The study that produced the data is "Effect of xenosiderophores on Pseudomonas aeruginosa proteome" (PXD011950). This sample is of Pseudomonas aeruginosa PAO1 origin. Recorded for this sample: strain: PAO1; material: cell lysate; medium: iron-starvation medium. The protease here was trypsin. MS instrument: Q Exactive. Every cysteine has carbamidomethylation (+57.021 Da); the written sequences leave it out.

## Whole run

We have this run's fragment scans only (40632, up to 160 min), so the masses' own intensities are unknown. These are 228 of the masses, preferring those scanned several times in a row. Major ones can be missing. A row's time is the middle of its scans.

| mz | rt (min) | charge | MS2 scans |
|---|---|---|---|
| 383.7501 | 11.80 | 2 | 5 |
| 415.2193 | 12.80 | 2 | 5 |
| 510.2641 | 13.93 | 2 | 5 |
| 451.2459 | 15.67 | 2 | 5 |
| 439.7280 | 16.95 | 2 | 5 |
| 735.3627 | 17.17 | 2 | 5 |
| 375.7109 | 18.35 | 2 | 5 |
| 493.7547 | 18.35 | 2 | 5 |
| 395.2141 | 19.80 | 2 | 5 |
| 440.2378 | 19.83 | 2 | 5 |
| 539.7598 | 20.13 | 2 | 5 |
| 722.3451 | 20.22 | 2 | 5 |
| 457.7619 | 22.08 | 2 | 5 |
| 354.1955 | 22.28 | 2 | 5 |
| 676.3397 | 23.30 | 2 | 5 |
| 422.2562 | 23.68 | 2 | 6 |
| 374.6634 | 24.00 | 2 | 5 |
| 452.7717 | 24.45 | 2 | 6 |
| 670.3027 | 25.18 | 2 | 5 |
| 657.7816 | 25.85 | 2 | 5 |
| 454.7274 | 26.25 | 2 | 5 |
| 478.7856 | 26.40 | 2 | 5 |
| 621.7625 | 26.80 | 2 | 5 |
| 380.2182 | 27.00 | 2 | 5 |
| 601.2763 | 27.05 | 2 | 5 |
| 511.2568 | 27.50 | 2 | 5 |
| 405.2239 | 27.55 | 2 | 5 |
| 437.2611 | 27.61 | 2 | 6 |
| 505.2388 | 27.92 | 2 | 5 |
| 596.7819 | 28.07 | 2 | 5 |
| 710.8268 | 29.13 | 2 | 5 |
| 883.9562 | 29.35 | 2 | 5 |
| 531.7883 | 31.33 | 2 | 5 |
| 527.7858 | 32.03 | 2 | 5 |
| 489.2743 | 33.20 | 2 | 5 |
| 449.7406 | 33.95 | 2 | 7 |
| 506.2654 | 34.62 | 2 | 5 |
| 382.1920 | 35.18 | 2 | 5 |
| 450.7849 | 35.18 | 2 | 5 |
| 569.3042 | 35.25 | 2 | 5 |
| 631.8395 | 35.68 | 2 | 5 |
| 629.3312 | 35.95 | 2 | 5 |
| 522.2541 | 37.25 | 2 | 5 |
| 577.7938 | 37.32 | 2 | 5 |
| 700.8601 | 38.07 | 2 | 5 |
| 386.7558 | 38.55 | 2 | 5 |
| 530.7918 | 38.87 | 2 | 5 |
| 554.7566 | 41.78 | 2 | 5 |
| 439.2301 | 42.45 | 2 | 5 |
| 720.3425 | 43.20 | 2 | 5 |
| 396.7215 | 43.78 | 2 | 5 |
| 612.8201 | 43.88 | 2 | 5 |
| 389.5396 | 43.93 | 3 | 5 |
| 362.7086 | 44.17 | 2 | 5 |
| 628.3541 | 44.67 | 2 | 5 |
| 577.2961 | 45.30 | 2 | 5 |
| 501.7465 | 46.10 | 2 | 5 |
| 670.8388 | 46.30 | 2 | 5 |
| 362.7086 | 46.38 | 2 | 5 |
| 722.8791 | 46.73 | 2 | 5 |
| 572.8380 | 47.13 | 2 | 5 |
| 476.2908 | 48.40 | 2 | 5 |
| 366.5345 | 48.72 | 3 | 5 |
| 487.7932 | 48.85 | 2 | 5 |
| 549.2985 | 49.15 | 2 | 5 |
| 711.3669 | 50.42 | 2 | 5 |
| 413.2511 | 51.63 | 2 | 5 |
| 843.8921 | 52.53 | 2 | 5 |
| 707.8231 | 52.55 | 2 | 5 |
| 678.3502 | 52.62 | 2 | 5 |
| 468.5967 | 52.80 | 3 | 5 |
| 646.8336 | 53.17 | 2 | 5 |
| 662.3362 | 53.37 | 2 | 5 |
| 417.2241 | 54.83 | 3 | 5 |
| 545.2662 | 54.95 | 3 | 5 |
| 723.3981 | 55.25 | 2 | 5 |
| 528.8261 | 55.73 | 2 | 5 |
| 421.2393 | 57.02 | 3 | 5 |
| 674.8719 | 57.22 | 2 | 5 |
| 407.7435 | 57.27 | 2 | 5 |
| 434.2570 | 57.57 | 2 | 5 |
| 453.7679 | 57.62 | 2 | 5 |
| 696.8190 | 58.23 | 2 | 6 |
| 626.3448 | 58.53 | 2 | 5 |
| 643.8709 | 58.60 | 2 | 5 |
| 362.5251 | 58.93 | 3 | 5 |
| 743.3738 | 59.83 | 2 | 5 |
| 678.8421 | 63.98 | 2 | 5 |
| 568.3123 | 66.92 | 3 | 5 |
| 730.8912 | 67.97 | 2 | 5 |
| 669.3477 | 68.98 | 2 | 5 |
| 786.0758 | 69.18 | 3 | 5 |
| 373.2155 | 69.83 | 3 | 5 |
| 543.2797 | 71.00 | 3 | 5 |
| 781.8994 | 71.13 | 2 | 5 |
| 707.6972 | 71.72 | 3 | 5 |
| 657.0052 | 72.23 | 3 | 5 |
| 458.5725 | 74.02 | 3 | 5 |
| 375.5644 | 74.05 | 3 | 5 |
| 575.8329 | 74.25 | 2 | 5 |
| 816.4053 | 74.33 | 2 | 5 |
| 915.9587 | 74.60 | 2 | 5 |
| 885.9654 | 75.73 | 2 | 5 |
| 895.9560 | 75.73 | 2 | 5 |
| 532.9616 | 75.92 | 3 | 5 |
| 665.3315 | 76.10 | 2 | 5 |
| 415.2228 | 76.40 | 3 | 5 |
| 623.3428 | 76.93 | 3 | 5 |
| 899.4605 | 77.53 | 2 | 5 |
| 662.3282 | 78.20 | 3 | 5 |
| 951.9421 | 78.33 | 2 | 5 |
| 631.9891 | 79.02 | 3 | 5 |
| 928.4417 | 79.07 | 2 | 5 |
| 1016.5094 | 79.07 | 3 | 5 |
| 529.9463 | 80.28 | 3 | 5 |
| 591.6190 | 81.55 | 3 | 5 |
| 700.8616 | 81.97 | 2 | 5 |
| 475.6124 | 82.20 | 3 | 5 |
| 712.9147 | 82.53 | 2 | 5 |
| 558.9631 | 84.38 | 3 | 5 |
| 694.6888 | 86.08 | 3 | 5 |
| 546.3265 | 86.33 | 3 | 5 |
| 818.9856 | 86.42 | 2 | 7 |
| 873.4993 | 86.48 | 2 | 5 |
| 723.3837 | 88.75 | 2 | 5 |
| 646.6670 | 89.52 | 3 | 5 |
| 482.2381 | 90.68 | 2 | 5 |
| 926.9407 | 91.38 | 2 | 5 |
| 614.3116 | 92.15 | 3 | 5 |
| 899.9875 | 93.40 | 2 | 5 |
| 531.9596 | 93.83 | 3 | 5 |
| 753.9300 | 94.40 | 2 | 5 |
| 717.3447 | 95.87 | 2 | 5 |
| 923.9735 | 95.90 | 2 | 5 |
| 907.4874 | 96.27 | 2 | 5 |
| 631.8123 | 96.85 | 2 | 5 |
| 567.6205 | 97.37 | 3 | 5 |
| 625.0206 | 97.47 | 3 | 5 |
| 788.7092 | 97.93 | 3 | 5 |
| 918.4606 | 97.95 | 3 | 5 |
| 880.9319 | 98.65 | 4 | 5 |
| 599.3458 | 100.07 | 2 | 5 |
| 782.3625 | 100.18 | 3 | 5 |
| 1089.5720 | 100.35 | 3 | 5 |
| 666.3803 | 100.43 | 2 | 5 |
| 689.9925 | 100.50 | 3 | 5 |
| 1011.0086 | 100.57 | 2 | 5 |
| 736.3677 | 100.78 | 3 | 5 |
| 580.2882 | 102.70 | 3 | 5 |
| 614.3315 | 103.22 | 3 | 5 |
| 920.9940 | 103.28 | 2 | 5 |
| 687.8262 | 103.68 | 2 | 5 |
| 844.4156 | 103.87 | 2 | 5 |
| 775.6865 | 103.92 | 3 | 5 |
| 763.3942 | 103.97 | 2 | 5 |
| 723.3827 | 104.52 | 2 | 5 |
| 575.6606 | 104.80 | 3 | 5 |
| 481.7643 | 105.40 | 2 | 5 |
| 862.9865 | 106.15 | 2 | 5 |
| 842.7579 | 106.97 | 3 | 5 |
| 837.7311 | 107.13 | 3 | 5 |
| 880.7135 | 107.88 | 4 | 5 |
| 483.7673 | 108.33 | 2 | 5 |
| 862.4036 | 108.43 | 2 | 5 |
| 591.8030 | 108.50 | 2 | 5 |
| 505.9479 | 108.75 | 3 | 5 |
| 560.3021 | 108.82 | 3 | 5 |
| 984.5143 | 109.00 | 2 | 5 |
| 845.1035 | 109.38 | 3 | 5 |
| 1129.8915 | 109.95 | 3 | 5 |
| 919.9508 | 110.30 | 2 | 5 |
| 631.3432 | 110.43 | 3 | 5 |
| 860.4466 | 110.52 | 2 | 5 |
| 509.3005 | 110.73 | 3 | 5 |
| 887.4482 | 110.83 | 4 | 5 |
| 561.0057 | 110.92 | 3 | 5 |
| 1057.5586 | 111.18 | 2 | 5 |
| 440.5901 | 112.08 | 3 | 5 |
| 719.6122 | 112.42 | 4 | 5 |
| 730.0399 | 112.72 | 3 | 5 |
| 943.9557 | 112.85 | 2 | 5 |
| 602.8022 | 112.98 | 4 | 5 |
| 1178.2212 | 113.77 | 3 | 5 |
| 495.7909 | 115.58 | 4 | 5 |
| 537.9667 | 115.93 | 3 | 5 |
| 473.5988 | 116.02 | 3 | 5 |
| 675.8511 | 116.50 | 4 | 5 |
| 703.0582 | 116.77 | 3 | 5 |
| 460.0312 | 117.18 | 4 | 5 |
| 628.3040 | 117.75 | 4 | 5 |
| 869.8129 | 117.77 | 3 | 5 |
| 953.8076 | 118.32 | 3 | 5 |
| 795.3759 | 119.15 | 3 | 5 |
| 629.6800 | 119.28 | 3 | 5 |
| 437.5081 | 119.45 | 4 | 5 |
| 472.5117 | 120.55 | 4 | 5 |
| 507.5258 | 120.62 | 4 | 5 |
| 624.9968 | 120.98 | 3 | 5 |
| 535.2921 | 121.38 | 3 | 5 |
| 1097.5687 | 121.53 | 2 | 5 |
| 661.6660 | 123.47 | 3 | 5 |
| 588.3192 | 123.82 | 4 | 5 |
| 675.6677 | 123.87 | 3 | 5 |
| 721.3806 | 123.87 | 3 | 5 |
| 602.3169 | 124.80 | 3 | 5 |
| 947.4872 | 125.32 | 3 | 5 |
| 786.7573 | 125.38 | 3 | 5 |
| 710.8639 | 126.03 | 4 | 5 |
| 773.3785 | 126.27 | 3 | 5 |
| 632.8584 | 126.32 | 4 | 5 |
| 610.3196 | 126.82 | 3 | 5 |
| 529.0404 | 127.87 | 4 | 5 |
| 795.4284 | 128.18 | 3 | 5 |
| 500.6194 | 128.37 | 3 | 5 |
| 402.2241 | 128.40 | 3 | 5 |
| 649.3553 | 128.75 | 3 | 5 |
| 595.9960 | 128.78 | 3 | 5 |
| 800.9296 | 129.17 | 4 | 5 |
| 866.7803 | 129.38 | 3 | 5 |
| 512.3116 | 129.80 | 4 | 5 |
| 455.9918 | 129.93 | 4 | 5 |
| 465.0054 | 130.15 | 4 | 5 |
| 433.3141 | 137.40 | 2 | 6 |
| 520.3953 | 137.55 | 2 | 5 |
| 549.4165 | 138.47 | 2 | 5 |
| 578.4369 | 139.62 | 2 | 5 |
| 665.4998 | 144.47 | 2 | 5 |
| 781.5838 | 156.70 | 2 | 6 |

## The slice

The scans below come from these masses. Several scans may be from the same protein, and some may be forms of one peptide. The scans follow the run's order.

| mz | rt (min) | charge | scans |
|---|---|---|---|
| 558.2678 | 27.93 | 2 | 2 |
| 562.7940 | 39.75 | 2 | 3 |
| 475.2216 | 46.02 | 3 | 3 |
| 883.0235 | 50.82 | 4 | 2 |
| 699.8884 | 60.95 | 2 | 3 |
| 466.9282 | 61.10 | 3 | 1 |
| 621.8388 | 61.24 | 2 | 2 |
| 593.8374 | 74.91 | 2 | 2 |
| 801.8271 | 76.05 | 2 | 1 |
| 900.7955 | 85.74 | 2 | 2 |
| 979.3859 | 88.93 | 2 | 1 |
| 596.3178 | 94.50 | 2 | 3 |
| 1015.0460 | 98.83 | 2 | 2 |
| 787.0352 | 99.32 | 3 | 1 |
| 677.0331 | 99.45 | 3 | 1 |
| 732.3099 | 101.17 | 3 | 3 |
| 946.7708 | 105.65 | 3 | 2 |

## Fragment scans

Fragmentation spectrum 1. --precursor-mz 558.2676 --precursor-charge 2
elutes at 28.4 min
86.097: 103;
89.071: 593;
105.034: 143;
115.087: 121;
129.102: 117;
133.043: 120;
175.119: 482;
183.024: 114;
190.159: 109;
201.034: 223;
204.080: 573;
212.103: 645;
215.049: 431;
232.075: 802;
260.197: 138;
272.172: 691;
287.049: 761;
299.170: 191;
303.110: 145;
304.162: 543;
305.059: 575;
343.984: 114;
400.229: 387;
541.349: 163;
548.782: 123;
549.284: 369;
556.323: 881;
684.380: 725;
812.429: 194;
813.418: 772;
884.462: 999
Marked peaks:
175.119  y1
272.172  y2
400.229  y3
556.323  y5
684.380  y6
813.418  y7
884.462  y8
232.075  b2
303.110  b3
204.080  a2
133.043  immonium C(cam)
Candidates, best first:
* ACAEQGVQPR: 99%

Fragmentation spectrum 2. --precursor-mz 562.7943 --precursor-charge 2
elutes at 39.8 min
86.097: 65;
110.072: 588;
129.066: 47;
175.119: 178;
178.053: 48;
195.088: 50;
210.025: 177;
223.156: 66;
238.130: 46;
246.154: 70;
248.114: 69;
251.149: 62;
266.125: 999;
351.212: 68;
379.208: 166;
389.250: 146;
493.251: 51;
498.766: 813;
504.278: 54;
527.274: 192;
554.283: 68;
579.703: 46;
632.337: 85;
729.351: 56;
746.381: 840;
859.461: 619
Marked peaks:
175.119  y1
389.250  y3
504.278  y4
632.337  y5
746.381  y6
859.461  y7
498.766  y8^2
527.274  y9^2
129.066  b2
266.125  b3
379.208  b4
493.251  b5
729.351  y6-17
248.114  b3-18
238.130  a3
351.212  a4
554.283  p-17^2
195.088  internal GH
223.156  internal HI-28
251.149  internal HI
86.097  immonium L/I
110.072  immonium H
Candidates, best first:
* AGHINQDLTR: 99%

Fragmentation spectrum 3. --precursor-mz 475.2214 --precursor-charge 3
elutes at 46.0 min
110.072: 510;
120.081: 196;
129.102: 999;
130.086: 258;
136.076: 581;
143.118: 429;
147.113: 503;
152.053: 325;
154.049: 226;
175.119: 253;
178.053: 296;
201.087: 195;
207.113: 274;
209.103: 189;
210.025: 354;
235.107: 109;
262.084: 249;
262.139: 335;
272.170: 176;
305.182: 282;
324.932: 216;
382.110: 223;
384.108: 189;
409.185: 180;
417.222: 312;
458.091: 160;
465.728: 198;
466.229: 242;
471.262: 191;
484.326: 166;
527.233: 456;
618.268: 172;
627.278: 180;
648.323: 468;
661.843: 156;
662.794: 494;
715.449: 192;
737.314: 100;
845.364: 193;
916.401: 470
Marked peaks:
147.113  y1
262.139  y2
845.364  y6
916.401  y7
527.233  y8^2
627.278  y10^2
662.794  y11^2
129.102  y1-18
130.086  y1-17
618.268  y10-18^2
143.118  a2
409.185  internal AEAH
110.072  immonium H
136.076  immonium Y
Candidates, best first:
* VAEAHAEQYYDK: 99%

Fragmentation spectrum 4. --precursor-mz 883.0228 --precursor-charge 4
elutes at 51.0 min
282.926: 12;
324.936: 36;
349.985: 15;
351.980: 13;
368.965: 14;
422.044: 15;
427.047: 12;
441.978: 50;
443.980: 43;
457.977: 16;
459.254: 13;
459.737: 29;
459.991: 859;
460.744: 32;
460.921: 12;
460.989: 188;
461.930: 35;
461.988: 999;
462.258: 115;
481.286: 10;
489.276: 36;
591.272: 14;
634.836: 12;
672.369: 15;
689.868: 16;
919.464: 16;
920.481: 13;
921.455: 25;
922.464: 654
Marked peaks: none made
Candidates, best first: no confident match

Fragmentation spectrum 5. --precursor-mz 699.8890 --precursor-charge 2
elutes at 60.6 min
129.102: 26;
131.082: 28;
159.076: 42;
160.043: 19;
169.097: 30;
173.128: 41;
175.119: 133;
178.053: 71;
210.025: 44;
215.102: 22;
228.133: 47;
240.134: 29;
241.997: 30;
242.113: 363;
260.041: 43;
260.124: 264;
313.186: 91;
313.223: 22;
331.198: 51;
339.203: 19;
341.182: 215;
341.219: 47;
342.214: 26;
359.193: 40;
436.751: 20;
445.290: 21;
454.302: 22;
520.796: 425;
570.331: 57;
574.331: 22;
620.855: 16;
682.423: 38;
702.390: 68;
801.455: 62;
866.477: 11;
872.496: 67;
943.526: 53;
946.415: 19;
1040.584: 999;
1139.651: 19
Marked peaks:
175.119  y1
445.290  y4
574.331  y5
702.390  y6
801.455  y7
872.496  y8
436.751  y8^2
943.526  y9
1040.584  y10
520.796  y10^2
1139.651  y11
570.331  y11^2
620.855  y12^2
159.076  b2
260.124  b3
359.193  b4
242.113  b3-18
341.182  b4-18
131.082  a2
331.198  a4
169.097  internal PA
228.133  internal VQ
240.134  internal PAA
339.203  internal VPAA
Candidates, best first:
* SATVPAAVQEAAKR: 99%

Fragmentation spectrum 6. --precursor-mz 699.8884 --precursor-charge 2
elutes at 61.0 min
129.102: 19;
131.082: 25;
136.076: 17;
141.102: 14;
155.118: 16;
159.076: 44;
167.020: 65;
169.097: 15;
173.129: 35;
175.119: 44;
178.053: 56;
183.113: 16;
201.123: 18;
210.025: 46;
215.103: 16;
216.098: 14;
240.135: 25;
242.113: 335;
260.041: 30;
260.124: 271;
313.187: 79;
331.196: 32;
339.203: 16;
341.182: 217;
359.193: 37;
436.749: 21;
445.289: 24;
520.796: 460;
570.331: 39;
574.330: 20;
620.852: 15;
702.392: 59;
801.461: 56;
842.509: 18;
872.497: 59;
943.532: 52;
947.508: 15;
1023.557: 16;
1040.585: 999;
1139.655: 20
The same precursor as scan 5 and at about the same time. Recurring here: that scan's y8, y8^2, y9, y10, y10^2, y11, y11^2 and y12^2.
Marked peaks:
175.119  y1
445.289  y4
574.330  y5
702.392  y6
801.461  y7
872.497  y8
436.749  y8^2
943.532  y9
1040.585  y10
520.796  y10^2
1139.655  y11
570.331  y11^2
620.852  y12^2
159.076  b2
260.124  b3
359.193  b4
1023.557  y10-17
242.113  b3-18
341.182  b4-18
131.082  a2
331.196  a4
141.102  internal PA-28
169.097  internal PA
173.129  internal TV-28
183.113  internal TV-18
201.123  internal TV
240.135  internal PAA
339.203  internal VPAA
Candidates, best first:
* SATVPAAVQEAAKR: 99%

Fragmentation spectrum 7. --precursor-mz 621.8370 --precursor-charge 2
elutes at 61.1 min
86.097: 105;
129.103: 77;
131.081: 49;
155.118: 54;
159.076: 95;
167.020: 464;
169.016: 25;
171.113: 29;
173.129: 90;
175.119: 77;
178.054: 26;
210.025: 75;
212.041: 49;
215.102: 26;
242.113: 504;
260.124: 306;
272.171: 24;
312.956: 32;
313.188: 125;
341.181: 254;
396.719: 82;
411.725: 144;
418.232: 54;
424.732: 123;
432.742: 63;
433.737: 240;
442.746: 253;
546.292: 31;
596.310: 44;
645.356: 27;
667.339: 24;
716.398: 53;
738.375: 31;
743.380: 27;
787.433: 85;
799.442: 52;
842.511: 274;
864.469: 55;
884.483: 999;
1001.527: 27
Relative to scan 6, this peptide measures about 156.10 Da lighter. Shared peaks include that scan's b2 and b3. Shifted by that mass: that scan's y5 to 418.232 (y4 here), y6 to 546.292 (y5 here), y7 to 645.356 (y6 here), y8 to 716.398 (y7 here), y9 to 787.433 (y8 here).
Marked peaks:
418.232  y4
546.292  y5
645.356  y6
716.398  y7
787.433  y8
884.483  y9
442.746  y9^2
159.076  b2
260.124  b3
129.103  y1-18
433.737  y9-18^2
242.113  b3-18
341.181  b4-18
131.081  a2
171.113  internal AV
Candidates, best first:
* SATVPAAVQEAAK: 99%

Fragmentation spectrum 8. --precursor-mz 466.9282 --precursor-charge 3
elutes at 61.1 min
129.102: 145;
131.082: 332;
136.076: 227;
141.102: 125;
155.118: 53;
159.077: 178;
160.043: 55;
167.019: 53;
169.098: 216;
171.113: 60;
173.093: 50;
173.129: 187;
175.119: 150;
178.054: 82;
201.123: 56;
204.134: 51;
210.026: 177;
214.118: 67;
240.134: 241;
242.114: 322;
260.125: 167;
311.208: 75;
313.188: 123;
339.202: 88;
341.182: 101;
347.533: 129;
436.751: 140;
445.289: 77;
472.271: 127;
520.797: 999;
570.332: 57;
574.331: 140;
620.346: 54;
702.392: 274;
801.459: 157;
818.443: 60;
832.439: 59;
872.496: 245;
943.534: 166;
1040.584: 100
Same neutral mass as scan 6, at another charge and at about the same time. Recurring here: that scan's y6, y7, y8, y8^2, y9, y10, y10^2 and y11^2.
Marked peaks:
175.119  y1
445.289  y4
574.331  y5
702.392  y6
801.459  y7
872.496  y8
436.751  y8^2
943.534  y9
472.271  y9^2
1040.584  y10
520.797  y10^2
570.332  y11^2
159.077  b2
260.125  b3
242.114  b3-18
341.182  b4-18
131.082  a2
141.102  internal PA-28
169.098  internal PA
171.113  internal AV
173.093  internal AT
173.129  internal TV-28
201.123  internal TV
240.134  internal PAA
339.202  internal VPAA
Candidates, best first:
* SATVPAAVQEAAKR: 99%

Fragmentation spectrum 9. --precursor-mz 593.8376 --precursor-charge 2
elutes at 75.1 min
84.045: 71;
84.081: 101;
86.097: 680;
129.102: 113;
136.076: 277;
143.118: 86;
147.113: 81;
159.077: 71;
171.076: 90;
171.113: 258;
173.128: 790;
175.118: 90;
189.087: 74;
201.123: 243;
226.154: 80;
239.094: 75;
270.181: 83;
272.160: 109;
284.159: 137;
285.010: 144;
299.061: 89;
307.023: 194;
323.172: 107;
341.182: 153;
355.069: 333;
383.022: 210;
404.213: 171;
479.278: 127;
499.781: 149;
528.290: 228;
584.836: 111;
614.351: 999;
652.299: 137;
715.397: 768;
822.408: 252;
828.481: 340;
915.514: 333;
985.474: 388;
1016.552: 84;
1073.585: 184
Marked peaks:
147.113  y1
404.213  y4
614.351  y6
715.397  y7
828.481  y8
915.514  y9
1016.552  y10
1073.585  y11
171.113  b2
272.160  b3
129.102  y1-18
499.781  y10-18^2
528.290  y11-18^2
341.182  b4-18
143.118  a2
584.836  p-18^2
159.077  internal GT
171.076  internal TS-18
173.128  internal SL-28
189.087  internal TS
201.123  internal SL
84.045  immonium E-18
84.081  immonium K-17
86.097  immonium L/I
Candidates, best first:
* LGTSLTPLGAEK: 99%

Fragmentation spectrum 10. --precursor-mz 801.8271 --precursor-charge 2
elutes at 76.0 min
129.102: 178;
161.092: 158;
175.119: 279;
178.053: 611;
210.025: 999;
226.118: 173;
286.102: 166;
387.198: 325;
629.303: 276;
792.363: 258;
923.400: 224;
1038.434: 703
Marked peaks:
175.119  y1
387.198  y3
629.303  y6
792.363  y7
923.400  y8
1038.434  y9
286.102  b3-18
161.092  a2
226.118  internal GAP
Candidates, best first:
* TSDNFDMYNGAPDR: 90%

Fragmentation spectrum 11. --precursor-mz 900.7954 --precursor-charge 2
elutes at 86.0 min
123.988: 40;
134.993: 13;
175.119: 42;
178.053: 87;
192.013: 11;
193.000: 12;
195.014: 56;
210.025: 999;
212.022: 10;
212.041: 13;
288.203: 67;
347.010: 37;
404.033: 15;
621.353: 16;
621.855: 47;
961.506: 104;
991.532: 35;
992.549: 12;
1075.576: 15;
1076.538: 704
Marked peaks: none made
Candidates, best first: none found

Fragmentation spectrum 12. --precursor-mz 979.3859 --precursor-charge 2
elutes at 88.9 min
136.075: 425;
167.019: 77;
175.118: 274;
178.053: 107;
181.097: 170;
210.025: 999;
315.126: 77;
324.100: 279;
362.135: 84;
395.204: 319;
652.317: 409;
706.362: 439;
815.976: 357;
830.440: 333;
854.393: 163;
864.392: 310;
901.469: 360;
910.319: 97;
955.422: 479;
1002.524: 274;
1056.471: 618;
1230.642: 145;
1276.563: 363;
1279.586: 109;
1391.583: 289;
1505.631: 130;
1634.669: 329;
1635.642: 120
Marked peaks:
175.118  y1
395.204  y3
652.317  y5
955.422  y8
1056.471  y9
1276.563  y11
1391.583  y12
1505.631  y13
1634.669  y14
324.100  b2
136.075  immonium Y
Candidates, best first:
* YCENDGYTTSDAWGYR: 99%

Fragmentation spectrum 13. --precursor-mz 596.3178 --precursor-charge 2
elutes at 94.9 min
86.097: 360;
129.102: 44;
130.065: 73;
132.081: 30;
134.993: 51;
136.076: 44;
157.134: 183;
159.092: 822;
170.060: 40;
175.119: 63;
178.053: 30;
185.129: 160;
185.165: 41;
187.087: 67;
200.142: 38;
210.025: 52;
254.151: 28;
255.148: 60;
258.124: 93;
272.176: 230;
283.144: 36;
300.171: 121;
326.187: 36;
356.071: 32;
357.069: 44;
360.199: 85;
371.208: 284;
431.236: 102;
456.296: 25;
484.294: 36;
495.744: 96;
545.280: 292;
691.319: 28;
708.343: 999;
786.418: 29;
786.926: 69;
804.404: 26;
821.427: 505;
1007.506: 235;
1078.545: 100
Marked peaks:
175.119  y1
360.199  y3
431.236  y4
545.280  y5
708.343  y6
821.427  y7
1007.506  y8
1078.545  y9
185.129  b2
371.208  b3
484.294  b4
691.319  y6-17
804.404  y7-17
495.744  y8-17^2
157.134  a2
456.296  a4
258.124  internal AW
272.176  internal WL-28
300.171  internal WL
86.097  immonium L/I
136.076  immonium Y
159.092  immonium W
Candidates, best first:
* LAWLYNAGQR: 99%

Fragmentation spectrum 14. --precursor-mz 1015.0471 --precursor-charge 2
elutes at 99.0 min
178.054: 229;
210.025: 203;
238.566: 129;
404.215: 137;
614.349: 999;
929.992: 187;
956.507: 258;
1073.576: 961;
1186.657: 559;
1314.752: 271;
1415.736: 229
Compared with scan 9, this peptide measures about 842.42 Da heavier. Shared peaks include scan 9's y4, y6 and y11.
Marked peaks:
404.215  y4
614.349  y6
1073.576  y11
1186.657  y12
1314.752  y13
929.992  y19^2
956.507  b10
1415.736  b15
Candidates, best first:
* AVSADEAAKLGTSLTPLGAEK: 90%

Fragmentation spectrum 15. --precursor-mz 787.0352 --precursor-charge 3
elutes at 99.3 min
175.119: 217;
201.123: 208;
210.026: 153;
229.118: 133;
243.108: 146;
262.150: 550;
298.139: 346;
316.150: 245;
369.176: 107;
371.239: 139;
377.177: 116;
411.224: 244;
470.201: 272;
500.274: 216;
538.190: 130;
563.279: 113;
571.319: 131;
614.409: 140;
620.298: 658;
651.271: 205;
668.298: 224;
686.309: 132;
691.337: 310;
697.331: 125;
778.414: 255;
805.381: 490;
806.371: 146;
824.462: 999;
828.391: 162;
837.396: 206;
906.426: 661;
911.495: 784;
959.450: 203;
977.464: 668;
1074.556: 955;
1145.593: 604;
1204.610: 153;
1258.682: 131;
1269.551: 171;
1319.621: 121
Marked peaks:
175.119  y1
262.150  y2
377.177  y3
563.279  y5
620.298  y6
691.337  y7
805.381  y8
906.426  y9
977.464  y10
1319.621  y14
837.396  y17^2
243.108  b3
686.309  b8
1269.551  b14
959.450  y10-18
828.391  y17-18^2
668.298  b8-18
201.123  internal SI
470.201  internal PAWD
Candidates, best first:
* AGNADGSIPAWDGGLATNAGSVDSR: 99%

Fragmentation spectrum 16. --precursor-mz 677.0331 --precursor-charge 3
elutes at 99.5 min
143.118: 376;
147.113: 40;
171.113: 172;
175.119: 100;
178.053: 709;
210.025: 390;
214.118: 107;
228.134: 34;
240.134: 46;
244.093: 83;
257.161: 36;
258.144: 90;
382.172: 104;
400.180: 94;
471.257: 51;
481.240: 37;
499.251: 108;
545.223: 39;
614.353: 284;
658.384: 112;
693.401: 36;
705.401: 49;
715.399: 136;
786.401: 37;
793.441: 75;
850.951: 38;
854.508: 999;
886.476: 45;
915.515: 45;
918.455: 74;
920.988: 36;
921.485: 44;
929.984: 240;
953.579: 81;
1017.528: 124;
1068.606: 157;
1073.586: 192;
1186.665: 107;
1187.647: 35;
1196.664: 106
The same neutral mass as scan 14, in a different charge state and at about the same time. The peaks in common include that scan's y6, y11, y12 and y19^2.
Marked peaks:
147.113  y1
614.353  y6
715.399  y7
915.515  y9
1073.586  y11
1186.665  y12
693.401  y14^2
793.441  y16^2
850.951  y17^2
886.476  y18^2
929.984  y19^2
171.113  b2
258.144  b3
920.988  y19-18^2
921.485  y19-17^2
240.134  b3-18
143.118  a2
Candidates, best first:
* AVSADEAAKLGTSLTPLGAEK: 99%

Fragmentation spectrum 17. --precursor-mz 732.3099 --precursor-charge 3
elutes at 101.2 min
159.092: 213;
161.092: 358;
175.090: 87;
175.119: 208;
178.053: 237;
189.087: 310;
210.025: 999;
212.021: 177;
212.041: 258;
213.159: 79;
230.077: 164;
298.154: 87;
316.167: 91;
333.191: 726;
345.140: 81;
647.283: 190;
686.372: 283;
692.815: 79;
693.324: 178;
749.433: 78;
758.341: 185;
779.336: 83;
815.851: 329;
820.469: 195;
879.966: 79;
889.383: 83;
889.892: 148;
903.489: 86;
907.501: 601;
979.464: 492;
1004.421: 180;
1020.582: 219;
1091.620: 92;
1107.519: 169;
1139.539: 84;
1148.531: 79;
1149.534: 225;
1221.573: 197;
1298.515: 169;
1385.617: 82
Marked peaks:
333.191  y2
979.464  y7
1107.519  y9
1221.573  y10
692.815  y11^2
758.341  y12^2
815.851  y13^2
889.383  y14^2
189.087  b2
316.167  y2-17
161.092  a2
159.092  immonium W
889.892  y14^2 isotope
Candidates, best first:
* TSDNFDMYNGAPDRYDWK: 99%

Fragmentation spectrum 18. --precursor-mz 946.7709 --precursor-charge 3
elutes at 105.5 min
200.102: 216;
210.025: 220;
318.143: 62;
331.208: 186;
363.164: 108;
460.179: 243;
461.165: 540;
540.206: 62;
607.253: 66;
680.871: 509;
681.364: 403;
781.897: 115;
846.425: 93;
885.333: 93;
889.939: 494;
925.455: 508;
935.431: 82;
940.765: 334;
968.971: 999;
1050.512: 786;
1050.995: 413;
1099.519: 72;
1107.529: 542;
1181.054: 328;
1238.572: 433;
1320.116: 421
Marked peaks:
331.208  y3
680.871  y12^2
781.897  y14^2
846.425  y15^2
889.939  y16^2
925.455  y17^2
968.971  y18^2
1050.512  y19^2
1107.529  y20^2
1181.054  y21^2
1238.572  y22^2
1320.116  y23^2
200.102  b2
363.164  b3
460.179  b4-18
461.165  b4-17
607.253  b5-18
885.333  b7-17
940.765  p-18^3
540.206  internal YDFN
Candidates, best first:
* QAYDFNYSASESDYTPAALRQEGVR: 99%

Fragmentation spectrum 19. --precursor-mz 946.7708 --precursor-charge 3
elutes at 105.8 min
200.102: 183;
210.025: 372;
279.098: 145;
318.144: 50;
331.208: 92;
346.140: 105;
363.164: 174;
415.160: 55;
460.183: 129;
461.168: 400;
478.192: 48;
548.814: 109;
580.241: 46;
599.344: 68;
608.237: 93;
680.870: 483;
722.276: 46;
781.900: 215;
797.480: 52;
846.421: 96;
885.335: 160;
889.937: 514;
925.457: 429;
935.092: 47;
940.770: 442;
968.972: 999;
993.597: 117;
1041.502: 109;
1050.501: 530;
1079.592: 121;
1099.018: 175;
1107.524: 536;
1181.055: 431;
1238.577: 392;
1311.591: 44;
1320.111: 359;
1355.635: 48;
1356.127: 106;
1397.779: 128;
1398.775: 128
Same precursor as scan 18 and at about the same time. The peaks in common include that scan's y16^2, y17^2, y18^2, y19^2, y20^2, y21^2, y22^2 and y23^2.
Marked peaks:
331.208  y3
548.814  y10^2
599.344  y11^2
680.870  y12^2
781.900  y14^2
846.421  y15^2
889.937  y16^2
925.457  y17^2
968.972  y18^2
1050.501  y19^2
1107.524  y20^2
1181.055  y21^2
1238.577  y22^2
1320.111  y23^2
1355.635  y24^2
200.102  b2
363.164  b3
478.192  b4
1079.592  y10-17
1041.502  y19-18^2
1099.018  y20-17^2
1311.591  y23-17^2
346.140  b3-17
460.183  b4-18
461.168  b4-17
608.237  b5-17
722.276  b6-17
885.335  b7-17
940.770  p-18^3
279.098  internal YD
1356.127  y24^2 isotope
Candidates, best first:
* QAYDFNYSASESDYTPAALRQEGVR: 99%

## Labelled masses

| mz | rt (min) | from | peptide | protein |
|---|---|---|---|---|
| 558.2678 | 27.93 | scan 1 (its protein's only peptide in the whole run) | ACAEQGVQPR | Probable transcriptional regulator (Q9I435) (rests on one peptide) |
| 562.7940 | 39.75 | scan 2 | AGHINQDLTR | PA3922 |
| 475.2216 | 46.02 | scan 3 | VAEAHAEQYYDK | PA3922 |
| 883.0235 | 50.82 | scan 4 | not assigned | - |
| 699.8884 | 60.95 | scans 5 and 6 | SATVPAAVQEAAKR | PA3922 |
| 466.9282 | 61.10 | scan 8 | SATVPAAVQEAAKR | PA3922 |
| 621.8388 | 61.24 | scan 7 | SATVPAAVQEAAK | PA3922 |
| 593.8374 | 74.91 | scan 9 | LGTSLTPLGAEK | PA3922 |
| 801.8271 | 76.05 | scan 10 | TSDNFDMYNGAPDR | PA3922 |
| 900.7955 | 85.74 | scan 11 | not assigned | - |
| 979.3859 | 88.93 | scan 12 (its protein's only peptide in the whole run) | YCENDGYTTSDAWGYR | DUF1302 domain-containing protein (Q9HX90) (rests on one peptide) |
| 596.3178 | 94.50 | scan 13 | LAWLYNAGQR | PA3922 |
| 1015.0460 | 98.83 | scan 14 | AVSADEAAKLGTSLTPLGAEK | PA3922 |
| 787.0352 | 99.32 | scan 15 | AGNADGSIPAWDGGLATNAGSVDSR | PA3922 |
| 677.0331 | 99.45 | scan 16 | AVSADEAAKLGTSLTPLGAEK | PA3922 |
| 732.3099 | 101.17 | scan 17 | TSDNFDMYNGAPDRYDWK | PA3922 |
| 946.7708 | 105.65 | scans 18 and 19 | QAYDFNYSASESDYTPAALRQEGVR | PA3922 |

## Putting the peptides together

- Scans 2, 3, 5, 6, 7, 8, 9, 10, 13, 14, 15, 16, 17, 18 and 19: 11 peptides of Uncharacterized protein PA3922 (PA3922, Q9HX91). These scans cover residues 25-70, 123-136, 255-264, 286-303, 332-341, 391-402 and 431-455 of its 455 residues.